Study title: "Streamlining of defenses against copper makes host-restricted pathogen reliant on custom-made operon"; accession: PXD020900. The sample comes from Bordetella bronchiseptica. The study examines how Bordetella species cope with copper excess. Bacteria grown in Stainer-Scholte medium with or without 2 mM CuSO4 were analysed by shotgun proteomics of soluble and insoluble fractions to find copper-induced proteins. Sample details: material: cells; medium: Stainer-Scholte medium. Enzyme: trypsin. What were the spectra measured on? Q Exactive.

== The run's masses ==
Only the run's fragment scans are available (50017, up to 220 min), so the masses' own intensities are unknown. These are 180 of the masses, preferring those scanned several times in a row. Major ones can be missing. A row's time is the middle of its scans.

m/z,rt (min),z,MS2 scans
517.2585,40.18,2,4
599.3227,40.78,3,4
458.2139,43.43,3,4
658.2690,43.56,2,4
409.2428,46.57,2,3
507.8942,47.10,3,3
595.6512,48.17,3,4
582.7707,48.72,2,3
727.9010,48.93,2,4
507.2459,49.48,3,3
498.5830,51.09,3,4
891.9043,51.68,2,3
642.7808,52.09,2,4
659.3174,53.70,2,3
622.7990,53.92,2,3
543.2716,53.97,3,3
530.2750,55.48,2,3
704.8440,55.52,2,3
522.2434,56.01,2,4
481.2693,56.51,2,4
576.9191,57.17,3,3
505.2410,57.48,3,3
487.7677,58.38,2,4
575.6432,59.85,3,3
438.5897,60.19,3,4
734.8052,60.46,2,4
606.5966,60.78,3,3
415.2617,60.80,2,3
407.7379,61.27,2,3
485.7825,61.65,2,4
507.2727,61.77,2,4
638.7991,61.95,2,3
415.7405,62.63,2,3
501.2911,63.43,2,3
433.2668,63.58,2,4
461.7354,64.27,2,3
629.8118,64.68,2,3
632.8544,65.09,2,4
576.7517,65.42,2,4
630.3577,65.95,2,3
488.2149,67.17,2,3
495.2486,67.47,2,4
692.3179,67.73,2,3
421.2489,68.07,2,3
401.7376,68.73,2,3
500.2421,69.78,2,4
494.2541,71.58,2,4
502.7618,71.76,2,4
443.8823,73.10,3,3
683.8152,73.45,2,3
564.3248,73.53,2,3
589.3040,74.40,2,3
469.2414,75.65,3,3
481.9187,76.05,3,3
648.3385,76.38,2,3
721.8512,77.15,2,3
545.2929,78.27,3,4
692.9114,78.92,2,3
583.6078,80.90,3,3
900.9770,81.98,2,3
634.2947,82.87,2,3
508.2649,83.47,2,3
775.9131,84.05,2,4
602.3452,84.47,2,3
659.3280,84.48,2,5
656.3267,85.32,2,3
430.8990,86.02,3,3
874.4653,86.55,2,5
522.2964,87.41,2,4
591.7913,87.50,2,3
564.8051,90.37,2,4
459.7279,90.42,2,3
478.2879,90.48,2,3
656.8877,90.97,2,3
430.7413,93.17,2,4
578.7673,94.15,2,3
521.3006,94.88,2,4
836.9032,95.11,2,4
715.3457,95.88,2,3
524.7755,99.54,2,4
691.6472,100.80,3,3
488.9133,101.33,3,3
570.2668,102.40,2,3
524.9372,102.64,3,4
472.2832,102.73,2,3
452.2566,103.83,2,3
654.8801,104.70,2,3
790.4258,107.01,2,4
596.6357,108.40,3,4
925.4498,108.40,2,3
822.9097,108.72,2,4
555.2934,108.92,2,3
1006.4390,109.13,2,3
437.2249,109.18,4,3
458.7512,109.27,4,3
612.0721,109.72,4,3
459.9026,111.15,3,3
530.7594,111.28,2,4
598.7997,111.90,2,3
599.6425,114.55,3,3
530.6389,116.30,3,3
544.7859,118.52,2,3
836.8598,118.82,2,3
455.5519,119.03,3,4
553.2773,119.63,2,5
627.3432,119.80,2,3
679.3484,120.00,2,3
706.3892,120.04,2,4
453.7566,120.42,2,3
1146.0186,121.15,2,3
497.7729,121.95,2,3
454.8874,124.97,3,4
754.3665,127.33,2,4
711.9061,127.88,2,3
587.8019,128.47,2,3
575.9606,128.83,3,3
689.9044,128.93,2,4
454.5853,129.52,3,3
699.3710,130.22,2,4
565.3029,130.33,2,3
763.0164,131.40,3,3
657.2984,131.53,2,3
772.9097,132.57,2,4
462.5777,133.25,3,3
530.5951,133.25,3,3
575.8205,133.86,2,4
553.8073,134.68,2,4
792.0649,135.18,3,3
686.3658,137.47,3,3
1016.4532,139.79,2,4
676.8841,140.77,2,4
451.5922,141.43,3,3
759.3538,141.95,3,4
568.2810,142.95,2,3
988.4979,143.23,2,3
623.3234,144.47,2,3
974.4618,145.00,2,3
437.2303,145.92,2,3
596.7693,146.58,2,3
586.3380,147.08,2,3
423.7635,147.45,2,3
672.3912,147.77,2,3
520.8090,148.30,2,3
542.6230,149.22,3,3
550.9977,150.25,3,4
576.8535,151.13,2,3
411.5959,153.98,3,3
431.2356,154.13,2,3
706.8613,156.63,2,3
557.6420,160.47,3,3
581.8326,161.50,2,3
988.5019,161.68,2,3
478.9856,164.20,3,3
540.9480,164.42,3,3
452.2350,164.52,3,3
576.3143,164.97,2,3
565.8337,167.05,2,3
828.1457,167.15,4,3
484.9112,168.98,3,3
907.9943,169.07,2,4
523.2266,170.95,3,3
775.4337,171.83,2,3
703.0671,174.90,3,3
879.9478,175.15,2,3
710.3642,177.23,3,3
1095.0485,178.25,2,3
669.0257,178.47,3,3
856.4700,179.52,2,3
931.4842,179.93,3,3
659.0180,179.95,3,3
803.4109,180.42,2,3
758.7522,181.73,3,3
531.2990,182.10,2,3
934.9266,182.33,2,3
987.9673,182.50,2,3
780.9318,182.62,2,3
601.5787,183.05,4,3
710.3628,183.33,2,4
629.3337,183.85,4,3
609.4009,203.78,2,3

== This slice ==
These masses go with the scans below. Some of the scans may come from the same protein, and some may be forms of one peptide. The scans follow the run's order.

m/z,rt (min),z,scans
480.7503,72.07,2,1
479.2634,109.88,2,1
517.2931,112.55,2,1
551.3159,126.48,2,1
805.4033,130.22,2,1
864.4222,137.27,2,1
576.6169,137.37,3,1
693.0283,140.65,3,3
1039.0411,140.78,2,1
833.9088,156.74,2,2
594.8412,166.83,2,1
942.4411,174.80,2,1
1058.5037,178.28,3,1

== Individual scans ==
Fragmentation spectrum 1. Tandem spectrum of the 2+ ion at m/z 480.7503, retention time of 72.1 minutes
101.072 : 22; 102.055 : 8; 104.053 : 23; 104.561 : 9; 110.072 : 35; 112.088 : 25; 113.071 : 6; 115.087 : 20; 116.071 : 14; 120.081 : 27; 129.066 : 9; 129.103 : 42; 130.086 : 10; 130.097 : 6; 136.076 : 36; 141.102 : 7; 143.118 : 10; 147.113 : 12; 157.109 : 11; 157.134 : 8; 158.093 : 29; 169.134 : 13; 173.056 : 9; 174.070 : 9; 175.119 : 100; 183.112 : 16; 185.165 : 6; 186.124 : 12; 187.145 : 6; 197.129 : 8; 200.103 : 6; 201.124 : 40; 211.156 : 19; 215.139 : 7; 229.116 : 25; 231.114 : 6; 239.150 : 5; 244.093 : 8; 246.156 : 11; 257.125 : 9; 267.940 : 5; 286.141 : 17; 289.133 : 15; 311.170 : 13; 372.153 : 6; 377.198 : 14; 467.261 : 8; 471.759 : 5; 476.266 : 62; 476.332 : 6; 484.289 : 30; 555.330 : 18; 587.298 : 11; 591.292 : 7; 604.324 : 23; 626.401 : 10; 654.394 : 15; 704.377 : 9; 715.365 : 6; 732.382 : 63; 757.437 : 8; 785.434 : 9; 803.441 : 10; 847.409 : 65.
What each peak is:
mz,ion
175.119,y(1)
847.409,y(8)
732.382,y(7)
476.266,y(4)
201.124,a(2)
158.093,y(1)-NH3
229.116,b(2)
112.088,Imm-R-NH3
104.053,Imm-M
604.324,y(5)
101.072,Imm-Q
286.141,b(3)
377.198,y(3)
246.156,y(2)
157.109,y(1)-H2O
587.298,y(5)-NH3
257.125,int(GAQ)
129.066,int(GA)
173.056,int(DG)
244.093,int(DGA)
200.103,int(AQ)
372.153,int(DGAQ)
231.114,int(VM)
Top candidate: IDGAQVMAR
Confidence: very high, 99%
Close rivals: none in contention
Probably mixed in: RVLDAVMR [z=2] - b(4) 484.289, b(5) 555.330, y(5) 591.292, b(6) 654.394, y(6) 704.377, b(7) 785.434, y(7) 803.441

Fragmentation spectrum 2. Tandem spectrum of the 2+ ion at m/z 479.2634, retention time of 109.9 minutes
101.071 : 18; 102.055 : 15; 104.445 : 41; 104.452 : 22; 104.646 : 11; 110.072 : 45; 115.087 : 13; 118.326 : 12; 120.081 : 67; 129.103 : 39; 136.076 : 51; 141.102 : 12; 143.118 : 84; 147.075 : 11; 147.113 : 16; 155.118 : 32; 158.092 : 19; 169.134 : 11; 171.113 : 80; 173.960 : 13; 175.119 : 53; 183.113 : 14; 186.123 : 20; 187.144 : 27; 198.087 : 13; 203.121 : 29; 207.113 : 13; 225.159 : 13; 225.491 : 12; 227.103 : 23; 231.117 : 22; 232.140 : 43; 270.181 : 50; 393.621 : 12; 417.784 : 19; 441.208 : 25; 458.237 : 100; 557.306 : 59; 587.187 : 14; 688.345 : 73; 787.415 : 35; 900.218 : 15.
What each peak is:
mz,ion
458.237,y(4)
143.118,a(2)
171.113,b(2)
688.345,y(6)
557.306,y(5)
175.119,y(1)
270.181,b(3)
232.140,y(2)
787.415,y(7)
203.121,int(VM-CO)
441.208,y(4)-NH3
227.103,int(PE)
231.117,int(VM)
158.092,y(1)-NH3
102.055,Imm-E
Top candidate: GLVMVPEGR
Confidence: very high, 99%
Close rivals: none in contention

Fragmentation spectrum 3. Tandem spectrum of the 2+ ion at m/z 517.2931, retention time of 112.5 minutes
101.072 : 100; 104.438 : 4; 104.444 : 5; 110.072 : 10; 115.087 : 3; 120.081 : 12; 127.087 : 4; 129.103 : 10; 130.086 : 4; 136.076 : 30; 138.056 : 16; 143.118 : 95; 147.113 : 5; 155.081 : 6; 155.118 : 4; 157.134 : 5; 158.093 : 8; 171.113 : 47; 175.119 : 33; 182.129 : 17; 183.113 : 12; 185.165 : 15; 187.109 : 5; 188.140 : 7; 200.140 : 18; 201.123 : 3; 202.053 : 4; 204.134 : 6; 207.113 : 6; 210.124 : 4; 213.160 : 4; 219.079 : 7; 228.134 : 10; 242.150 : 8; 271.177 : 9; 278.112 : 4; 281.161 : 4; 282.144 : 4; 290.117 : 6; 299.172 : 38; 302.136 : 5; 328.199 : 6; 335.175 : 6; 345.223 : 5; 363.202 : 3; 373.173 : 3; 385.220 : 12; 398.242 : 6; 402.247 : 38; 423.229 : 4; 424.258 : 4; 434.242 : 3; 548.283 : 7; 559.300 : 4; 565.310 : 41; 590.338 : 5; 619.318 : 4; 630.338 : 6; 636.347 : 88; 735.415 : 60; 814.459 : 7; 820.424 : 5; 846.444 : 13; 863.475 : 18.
What each peak is:
mz,ion
101.072,Imm-Q
143.118,a(2)
636.347,y(6)
735.415,y(7)
171.113,b(2)
565.310,y(5)
402.247,y(4)
299.172,b(3)
175.119,y(1)
136.076,Imm-Y
863.475,y(8)
200.140,int(QV-CO)
846.444,y(8)-NH3
385.220,y(4)-NH3
228.134,int(QV)
271.177,a(3)
158.093,y(1)-NH3
242.150,int(LQ)
548.283,y(5)-NH3
398.242,b(4)
328.199,y(3)-NH3
345.223,y(3)
278.112,int(YGG)
281.161,b(3)-H2O
282.144,b(3)-NH3
619.318,y(6)-NH3
Top candidate: GLQVAYGGIR
Confidence: very high, 99%
Close rivals: none in contention
Probably mixed in: AM(+15.99)AIAWPTR [z=2] - b(2) 219.079, b(3) 290.117, y(4) 559.300, y(5) 630.338, y(7) 814.459

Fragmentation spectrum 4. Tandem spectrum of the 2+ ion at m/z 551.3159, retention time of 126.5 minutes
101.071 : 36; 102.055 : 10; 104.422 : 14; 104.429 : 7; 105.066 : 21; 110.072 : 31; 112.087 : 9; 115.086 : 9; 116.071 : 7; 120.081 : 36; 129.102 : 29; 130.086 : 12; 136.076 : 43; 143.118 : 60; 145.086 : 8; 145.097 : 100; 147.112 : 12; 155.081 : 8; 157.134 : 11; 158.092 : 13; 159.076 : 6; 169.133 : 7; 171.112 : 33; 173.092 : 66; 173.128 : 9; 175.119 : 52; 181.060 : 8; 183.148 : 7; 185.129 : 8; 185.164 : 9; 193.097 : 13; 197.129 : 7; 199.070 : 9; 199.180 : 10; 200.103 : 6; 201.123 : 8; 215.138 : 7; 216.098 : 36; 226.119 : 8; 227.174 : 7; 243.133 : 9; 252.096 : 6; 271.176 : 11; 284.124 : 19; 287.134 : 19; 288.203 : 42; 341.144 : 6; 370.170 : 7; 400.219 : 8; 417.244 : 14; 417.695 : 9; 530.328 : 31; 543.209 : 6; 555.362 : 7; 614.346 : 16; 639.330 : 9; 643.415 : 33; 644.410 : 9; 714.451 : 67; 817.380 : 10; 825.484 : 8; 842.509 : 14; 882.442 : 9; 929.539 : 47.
What each peak is:
mz,ion
145.097,a(2)
714.451,y(6)
173.092,b(2)
175.119,y(1)
929.539,y(8)
288.203,y(2)
101.071,Imm-Q
216.098,int(SQ)
643.415,y(5)
530.328,y(4)
287.134,int(ASQ)
417.244,y(3)
842.509,y(7)
158.092,y(1)-NH3
271.176,y(2)-NH3
157.134,int(AL-CO)
102.055,Imm-E
199.180,int(LL-CO)
243.133,int(LE)
112.087,Imm-R-NH3
400.219,y(3)-NH3
155.081,b(2)-H2O
825.484,y(7)-NH3
185.129,int(AL)
227.174,int(LL)
215.138,int(LE-CO)
370.170,b(4)-H2O
159.076,int(AS)
200.103,int(QA)
Top candidate: TASQALLELR
Confidence: very high, 99%
Close rivals: none in contention

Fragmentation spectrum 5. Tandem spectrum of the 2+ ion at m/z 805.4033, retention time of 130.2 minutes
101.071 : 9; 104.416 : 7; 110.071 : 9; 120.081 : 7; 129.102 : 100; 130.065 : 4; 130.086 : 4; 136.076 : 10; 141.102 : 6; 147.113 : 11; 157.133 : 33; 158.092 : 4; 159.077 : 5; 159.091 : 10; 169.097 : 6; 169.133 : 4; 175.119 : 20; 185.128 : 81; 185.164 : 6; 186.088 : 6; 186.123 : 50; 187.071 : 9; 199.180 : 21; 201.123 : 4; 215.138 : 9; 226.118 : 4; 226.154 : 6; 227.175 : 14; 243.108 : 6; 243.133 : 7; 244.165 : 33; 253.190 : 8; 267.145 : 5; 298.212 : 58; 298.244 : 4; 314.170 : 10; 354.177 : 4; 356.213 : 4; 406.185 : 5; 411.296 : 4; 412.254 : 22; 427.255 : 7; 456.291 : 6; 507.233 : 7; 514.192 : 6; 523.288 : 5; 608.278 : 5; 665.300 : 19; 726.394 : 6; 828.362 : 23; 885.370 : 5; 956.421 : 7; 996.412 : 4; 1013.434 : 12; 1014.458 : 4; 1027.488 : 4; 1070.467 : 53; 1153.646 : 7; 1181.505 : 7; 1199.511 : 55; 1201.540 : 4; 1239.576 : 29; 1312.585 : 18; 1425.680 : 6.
What each peak is:
mz,ion
185.128,b(2)
298.212,b(3)
1199.511,y(11)
1070.467,y(10)
157.133,a(2)
828.362,y(7)
199.180,int(LL-CO)
175.119,y(1)
665.300,y(6)
1312.585,y(12)
227.175,int(LL)
1013.434,y(9)
136.076,Imm-Y
215.138,int(IE-CO)
101.071,Imm-Q
507.233,y(4)
243.133,int(IE)
1181.505,y(11)-H2O
956.421,y(8)
243.108,int(GGQ)
1425.680,y(13)
186.088,int(GQ)
406.185,y(3)
159.077,int(GT)
608.278,y(5)
996.412,y(9)-NH3
411.296,b(4)
158.092,y(1)-NH3
Top candidate: ALLIEGGQYGTTC(+57.02)AR
Confidence: very high, 99%
Close rivals: none in contention
Probably mixed in: DAGKPDWDWQPAPK [z=2] - y(1) 147.113, b(2) 187.071, y(2) 244.165, y(4) 412.254, y(6) 726.394, b(8) 885.370, y(10) 1239.576

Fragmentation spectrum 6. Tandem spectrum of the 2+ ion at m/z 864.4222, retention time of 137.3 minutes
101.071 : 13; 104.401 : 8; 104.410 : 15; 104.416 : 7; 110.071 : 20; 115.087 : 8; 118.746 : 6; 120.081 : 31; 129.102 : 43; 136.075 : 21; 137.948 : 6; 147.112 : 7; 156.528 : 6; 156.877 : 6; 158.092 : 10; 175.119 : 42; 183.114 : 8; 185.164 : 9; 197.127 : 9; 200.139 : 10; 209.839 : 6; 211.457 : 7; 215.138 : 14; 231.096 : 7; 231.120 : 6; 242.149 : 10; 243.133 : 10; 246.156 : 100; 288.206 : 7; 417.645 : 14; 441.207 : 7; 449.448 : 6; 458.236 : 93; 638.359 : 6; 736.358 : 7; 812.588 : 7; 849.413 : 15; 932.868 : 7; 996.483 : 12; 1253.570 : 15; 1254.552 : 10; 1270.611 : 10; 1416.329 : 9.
What each peak is:
mz,ion
246.156,y(2)
458.236,y(4)
175.119,y(1)
120.081,Imm-F
136.075,Imm-Y
849.413,y(7)
1253.570,y(10)
101.071,Imm-Q
996.483,y(8)
200.139,b(2)
1270.611,b(10)
158.092,y(1)-NH3
183.114,b(2)-NH3
441.207,y(4)-NH3
Top candidate: KAFQQEFYLDPDAR
Confidence: very high, 99%
Close rivals: none in contention

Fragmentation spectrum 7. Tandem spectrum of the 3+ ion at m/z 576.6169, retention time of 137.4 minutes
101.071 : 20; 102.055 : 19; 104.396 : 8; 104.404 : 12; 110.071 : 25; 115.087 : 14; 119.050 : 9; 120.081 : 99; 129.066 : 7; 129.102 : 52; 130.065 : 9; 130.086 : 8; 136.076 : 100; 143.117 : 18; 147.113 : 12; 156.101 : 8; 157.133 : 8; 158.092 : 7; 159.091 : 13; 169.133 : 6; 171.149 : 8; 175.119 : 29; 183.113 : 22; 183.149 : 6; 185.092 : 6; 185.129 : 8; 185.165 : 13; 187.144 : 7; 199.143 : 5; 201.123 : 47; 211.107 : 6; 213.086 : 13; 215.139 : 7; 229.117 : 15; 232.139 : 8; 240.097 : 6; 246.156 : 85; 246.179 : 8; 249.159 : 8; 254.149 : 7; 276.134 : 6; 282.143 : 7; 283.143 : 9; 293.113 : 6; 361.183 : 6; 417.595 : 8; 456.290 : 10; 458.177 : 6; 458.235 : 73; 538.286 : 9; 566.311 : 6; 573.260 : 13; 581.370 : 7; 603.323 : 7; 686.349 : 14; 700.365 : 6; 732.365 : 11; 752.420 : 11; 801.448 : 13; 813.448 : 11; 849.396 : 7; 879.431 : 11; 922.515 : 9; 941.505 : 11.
The same neutral mass as scan 6, at another charge and at about the same time. Shared peaks include that scan's y(1), y(2) and y(4).
What each peak is:
mz,ion
136.076,Imm-Y
120.081,Imm-F
246.156,y(2)
458.235,y(4)
201.123,int(LD-CO)
175.119,y(1)
183.113,b(2)-NH3
101.071,Imm-Q
102.055,Imm-E
229.117,int(LD)
686.349,y(6)
573.260,y(5)
213.086,int(DP)
732.365,b(6)
879.431,b(7)
158.092,y(1)-NH3
603.323,b(5)
361.183,y(3)
276.134,int(FQ)
185.092,int(DP-CO)
Top candidate: KAFQQEFYLDPDAR
Confidence: very high, 99%
Close rivals: none in contention
Probably mixed in: VIQIDEPAIR [z=2] - y(4) 456.290, y(6) 700.365, y(7) 813.448, y(8) 941.505

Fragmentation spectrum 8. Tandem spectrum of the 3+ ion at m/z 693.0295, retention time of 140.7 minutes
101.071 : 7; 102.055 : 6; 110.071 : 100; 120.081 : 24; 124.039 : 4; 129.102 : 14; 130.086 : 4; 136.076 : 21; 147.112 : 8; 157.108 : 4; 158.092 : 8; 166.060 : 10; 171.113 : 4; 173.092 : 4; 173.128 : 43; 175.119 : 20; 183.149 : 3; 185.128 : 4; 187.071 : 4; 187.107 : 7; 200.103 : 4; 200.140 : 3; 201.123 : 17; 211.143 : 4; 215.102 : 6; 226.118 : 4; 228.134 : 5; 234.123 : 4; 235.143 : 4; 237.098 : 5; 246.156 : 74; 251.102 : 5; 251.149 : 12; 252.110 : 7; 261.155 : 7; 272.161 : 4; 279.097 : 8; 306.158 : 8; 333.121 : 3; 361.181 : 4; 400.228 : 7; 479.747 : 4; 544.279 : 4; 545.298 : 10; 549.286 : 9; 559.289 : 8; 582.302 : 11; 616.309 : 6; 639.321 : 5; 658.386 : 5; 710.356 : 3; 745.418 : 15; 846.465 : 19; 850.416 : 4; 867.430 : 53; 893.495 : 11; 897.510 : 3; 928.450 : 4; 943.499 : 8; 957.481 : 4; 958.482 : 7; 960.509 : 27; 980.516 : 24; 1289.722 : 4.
What each peak is:
mz,ion
110.071,Imm-H
246.156,y(2)
867.430,b(8)
173.128,int(SL-CO)
960.509,y(9)
980.516,b(9)
175.119,y(1)
846.465,y(8)
201.123,int(SL)
745.418,y(7)
251.149,int(LH)
582.302,b(5)
545.298,y(5)
549.286,y(10) 2+
158.092,y(1)-NH3
559.289,b(10) 2+
187.107,int(VD-CO)
252.110,int(HN)
215.102,int(VD)
616.309,b(11) 2+
639.321,b(6)
658.386,y(6)
187.071,int(DA)
361.181,y(3)
171.113,int(GL)
157.108,y(1)-H2O
272.161,int(SLA)
185.128,int(LA)
710.356,b(13) 2+
Top candidate: RPNVDGLDLHNTSLALDAR
Confidence: very high, 99%
Close rivals: none in contention

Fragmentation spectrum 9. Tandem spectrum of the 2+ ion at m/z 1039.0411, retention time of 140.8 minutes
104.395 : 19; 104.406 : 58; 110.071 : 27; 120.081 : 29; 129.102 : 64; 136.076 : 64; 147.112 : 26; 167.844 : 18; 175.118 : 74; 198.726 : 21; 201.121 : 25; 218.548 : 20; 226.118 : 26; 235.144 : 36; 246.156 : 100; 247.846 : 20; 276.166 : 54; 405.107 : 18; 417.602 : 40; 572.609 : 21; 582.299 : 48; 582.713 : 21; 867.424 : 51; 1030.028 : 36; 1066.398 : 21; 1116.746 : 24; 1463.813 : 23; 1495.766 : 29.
Same neutral mass as scan 8, in a different charge state and at about the same time. The peaks in common include scan 8's b(5), b(8), y(1) and y(2).
What each peak is:
mz,ion
246.156,y(2)
175.118,y(1)
867.424,b(8)
582.299,b(5)
1030.028,prec-H2O 2+
1495.766,y(14)
110.071,Imm-H
Top candidate: RPNVDGLDLHNTSLALDAR
Confidence: low, 60%
Close rivals: none in contention

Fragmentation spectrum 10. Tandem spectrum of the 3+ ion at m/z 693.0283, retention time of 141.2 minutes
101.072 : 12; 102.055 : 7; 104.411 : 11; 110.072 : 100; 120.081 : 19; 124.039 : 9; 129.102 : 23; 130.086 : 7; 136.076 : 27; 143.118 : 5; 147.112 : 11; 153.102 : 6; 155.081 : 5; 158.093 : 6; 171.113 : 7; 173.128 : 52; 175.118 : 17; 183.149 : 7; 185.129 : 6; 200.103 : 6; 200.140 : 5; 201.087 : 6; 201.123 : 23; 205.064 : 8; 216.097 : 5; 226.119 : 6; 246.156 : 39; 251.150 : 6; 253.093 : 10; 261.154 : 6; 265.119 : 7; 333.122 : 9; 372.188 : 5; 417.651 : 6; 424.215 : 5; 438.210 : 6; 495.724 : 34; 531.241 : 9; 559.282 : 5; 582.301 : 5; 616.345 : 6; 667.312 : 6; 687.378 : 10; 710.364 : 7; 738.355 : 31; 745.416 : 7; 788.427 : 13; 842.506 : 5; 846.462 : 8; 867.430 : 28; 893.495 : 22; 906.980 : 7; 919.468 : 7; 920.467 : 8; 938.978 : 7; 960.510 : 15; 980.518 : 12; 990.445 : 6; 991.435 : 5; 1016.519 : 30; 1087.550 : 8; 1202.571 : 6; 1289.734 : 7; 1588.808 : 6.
Same precursor as scan 8. The peaks in common include that scan's b(9), b(10) 2+, b(13) 2+, y(1), y(2), y(7), y(8) and y(9).
What each peak is:
mz,ion
110.072,Imm-H
246.156,y(2)
867.430,b(8)
175.118,y(1)
960.510,y(9)
980.518,b(9)
846.462,y(8)
710.364,b(13) 2+
745.416,y(7)
158.093,y(1)-NH3
582.301,b(5)
559.282,b(10) 2+
Top candidate: RPNVDGLDLHNTSLALDAR
Confidence: very high, 99%
Close rivals: none in contention

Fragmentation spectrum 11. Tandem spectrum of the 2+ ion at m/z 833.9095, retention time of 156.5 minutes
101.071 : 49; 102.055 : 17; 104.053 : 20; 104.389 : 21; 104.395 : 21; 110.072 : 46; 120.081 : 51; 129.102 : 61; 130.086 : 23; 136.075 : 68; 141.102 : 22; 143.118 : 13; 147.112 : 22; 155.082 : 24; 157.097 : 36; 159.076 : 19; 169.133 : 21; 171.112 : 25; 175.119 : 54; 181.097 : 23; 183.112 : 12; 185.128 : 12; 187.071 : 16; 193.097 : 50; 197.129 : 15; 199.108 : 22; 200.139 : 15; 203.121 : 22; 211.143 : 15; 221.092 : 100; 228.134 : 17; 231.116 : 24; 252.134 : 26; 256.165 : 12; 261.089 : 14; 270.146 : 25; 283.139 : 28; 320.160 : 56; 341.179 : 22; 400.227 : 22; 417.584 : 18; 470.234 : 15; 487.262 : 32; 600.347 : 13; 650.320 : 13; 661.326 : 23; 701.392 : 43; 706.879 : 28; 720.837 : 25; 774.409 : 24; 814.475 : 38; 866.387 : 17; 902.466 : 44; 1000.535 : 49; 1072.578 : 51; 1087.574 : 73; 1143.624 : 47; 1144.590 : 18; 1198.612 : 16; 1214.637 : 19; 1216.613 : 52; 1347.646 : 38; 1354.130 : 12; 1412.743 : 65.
What each peak is:
mz,ion
221.092,b(2)
1087.574,y(11)
136.075,Imm-Y
320.160,b(3)
175.119,y(1)
1216.613,y(12)
193.097,a(2)
1000.535,y(10)
701.392,y(7)
1347.646,y(13)
814.475,y(8)
487.262,y(5)
400.227,y(4)
104.053,Imm-M
102.055,Imm-E
1198.612,y(12)-H2O
470.234,y(5)-NH3
600.347,y(6)
Top candidate: GYVMESGEITLSGPAR
Confidence: very high, 99%
Close rivals: none in contention
Probably mixed in: GVVPTAAGLQLSEQAAR [z=2] - b(2) 157.097, b(3) 256.165, y(6) 661.326, y(7) 774.409, y(8) 902.466, y(10) 1072.578, y(14) 1412.743

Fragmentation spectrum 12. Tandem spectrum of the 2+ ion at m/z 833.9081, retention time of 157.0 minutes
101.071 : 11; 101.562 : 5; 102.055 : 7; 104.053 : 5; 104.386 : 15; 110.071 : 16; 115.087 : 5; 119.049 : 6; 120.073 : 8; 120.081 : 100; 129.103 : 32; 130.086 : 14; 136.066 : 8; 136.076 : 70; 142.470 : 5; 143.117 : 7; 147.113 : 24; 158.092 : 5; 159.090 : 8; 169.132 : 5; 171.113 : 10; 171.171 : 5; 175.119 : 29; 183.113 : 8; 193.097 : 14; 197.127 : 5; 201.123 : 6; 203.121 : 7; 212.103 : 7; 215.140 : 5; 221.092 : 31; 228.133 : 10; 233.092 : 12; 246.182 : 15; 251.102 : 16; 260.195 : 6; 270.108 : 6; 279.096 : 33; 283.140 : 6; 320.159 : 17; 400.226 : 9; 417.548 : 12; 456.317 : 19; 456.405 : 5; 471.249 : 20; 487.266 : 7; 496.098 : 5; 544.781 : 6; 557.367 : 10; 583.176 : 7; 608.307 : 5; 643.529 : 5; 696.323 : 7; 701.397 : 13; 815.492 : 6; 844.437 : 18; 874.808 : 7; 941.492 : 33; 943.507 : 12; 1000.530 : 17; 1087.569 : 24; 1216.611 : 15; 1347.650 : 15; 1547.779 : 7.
Same precursor as scan 11. Shared peaks include scan 11's y(1), y(4), y(5), y(7), y(10), y(11), y(12) and y(13).
What each peak is:
mz,ion
136.076,Imm-Y
221.092,b(2)
175.119,y(1)
1087.569,y(11)
320.159,b(3)
1000.530,y(10)
1347.650,y(13)
1216.611,y(12)
193.097,a(2)
701.397,y(7)
943.507,y(9)
400.226,y(4)
102.055,Imm-E
487.266,y(5)
104.053,Imm-M
158.092,y(1)-NH3
Top candidate: GYVMESGEITLSGPAR
Confidence: very high, 99%
Close rivals: none in contention

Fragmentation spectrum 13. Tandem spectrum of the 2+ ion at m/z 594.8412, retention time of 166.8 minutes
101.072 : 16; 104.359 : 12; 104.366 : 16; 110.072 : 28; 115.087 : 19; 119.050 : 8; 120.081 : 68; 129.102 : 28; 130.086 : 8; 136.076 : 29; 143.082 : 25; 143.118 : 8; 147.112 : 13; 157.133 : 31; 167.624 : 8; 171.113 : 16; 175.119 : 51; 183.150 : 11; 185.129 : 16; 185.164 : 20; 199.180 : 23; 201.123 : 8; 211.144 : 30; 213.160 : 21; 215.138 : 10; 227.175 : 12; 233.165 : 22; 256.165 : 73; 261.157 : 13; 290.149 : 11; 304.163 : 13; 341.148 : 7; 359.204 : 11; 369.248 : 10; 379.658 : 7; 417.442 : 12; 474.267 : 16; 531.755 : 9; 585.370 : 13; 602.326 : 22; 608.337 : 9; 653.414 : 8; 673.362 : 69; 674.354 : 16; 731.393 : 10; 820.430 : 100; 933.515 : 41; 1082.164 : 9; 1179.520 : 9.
What each peak is:
mz,ion
820.430,y(7)
256.165,b(3)
673.362,y(6)
120.081,Imm-F
175.119,y(1)
933.515,y(8)
157.133,int(AL-CO)
143.082,b(2)
199.180,int(LL-CO)
233.165,int(LF-CO)
602.326,y(5)
115.087,a(2)
101.072,Imm-Q
474.267,y(4)
185.129,int(AL)
171.113,int(GL)
261.157,int(LF)
304.163,y(2)
227.175,int(LL)
369.248,b(4)
143.118,int(GL-CO)
Top candidate: AALLFAQGLER
Confidence: very high, 99%
Close rivals: none in contention

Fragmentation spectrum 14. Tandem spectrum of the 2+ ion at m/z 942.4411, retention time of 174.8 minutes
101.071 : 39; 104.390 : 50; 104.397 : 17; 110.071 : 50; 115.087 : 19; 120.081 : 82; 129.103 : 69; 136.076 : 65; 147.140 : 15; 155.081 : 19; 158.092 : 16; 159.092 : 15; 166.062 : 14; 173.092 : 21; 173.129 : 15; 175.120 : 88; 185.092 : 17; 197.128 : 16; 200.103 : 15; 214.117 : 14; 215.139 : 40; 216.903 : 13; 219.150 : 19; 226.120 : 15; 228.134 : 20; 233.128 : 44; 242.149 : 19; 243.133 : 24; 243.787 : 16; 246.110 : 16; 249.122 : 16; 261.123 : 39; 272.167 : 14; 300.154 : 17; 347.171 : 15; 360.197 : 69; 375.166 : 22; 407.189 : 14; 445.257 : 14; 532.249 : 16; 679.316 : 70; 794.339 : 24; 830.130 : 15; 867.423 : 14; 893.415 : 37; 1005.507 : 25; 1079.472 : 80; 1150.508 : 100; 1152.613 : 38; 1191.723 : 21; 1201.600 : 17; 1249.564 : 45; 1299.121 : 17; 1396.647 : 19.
What each peak is:
mz,ion
1150.508,y(11)
175.120,y(1)
120.081,Imm-F
1079.472,y(10)
679.316,y(6)
360.197,y(3)
1249.564,y(12)
215.139,a(2)
101.071,Imm-Q
893.415,y(8)
243.133,b(2)
794.339,y(7)
228.134,int(VAG)
1396.647,y(13)
246.110,int(SGT)
158.092,y(1)-NH3
249.122,int(TF)
532.249,y(5)
Top candidate: LESGTFVAGEVDFGDQGR
Confidence: very high, 99%
Close rivals: none in contention

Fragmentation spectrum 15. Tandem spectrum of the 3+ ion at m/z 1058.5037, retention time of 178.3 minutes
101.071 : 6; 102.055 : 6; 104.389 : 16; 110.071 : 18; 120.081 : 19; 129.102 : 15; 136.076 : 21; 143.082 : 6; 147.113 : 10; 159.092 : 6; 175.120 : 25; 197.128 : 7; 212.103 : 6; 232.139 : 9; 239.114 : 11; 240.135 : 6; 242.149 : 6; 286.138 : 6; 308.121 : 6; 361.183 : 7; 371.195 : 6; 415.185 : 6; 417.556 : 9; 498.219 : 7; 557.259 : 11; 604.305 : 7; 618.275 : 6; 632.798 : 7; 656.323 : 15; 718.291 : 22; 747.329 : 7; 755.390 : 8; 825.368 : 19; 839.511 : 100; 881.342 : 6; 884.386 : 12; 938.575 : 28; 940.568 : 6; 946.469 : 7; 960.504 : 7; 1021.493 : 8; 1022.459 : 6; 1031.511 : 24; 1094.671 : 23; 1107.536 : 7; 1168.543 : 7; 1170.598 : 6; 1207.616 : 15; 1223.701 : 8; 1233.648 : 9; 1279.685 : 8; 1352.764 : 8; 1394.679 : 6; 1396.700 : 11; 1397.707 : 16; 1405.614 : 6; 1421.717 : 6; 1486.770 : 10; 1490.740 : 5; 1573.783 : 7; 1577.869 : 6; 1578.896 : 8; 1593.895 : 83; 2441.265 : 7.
What each peak is:
mz,ion
175.120,y(1)
825.368,b(8)
120.081,Imm-F
110.071,Imm-H
1207.616,y(11)
884.386,y(8)
239.114,b(2)
232.139,y(2)
1021.493,b(10)
361.183,y(3)
1168.543,b(11)
604.305,y(11) 2+
747.329,y(7)
498.219,b(4)
101.071,Imm-Q
242.149,int(IAG)
618.275,y(6)
102.055,Imm-E
Top candidate: HTMQAGQAPVFIAGDANADAPLLHEAADEGR
Confidence: high, 90%
Close rivals: none in contention

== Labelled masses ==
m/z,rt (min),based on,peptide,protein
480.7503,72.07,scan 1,IDGAQVMAR,Pyridine nucleotide-disulfide oxidoreductase (A0A0H3LQ60)
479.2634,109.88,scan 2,GLVMVPEGR,"ABC transporter, ATP-binding protein (A0ABR4RDE6)"
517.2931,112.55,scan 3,GLQVAYGGIR,"ABC transporter, ATP-binding protein (A0ABR4RDE6)"
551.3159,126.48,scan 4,TASQALLELR,"ABC transporter, ATP-binding protein (A0ABR4RDE6)"
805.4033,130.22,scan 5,ALLIEGGQYGTTC(+57.02)AR,Pyridine nucleotide-disulfide oxidoreductase (A0A0H3LQ60)
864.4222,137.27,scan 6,KAFQQEFYLDPDAR,Pyridine nucleotide-disulfide oxidoreductase (A0A0H3LQ60)
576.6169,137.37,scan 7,KAFQQEFYLDPDAR,Pyridine nucleotide-disulfide oxidoreductase (A0A0H3LQ60)
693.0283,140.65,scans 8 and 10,RPNVDGLDLHNTSLALDAR,Pyridine nucleotide-disulfide oxidoreductase (A0A0H3LQ60)
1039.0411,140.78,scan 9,RPNVDGLDLHNTSLALDAR (uncertain),"Pyridine nucleotide-disulfide oxidoreductase (A0A0H3LQ60), if the peptide is right"
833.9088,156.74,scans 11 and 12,GYVMESGEITLSGPAR,"ABC transporter, ATP-binding protein (A0ABR4RDE6)"
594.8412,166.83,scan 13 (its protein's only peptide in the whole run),AALLFAQGLER,L-serine dehydratase (A0ABR4RC13) (rests on one peptide)
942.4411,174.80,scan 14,LESGTFVAGEVDFGDQGR,Pyridine nucleotide-disulfide oxidoreductase (A0A0H3LQ60)
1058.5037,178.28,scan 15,HTMQAGQAPVFIAGDANADAPLLHEAADEGR,Pyridine nucleotide-disulfide oxidoreductase (A0A0H3LQ60)

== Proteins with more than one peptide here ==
- Scans 1, 5, 6, 7, 8, 10, 14 and 15: 6 peptides of Pyridine nucleotide-disulfide oxidoreductase (BB3010, A0A0H3LQ60). These scans cover residues 31-45, 80-88, 221-234, 271-289, 297-327 and 367-384 of its 471 residues. Scan 9 may belong here too.
- Scans 2, 3, 4, 11 and 12: 4 peptides of ABC transporter, ATP-binding protein (L490_1826, A0ABR4RDE6). These scans cover residues 2-21, 83-91 and 210-225 of its 243 residues.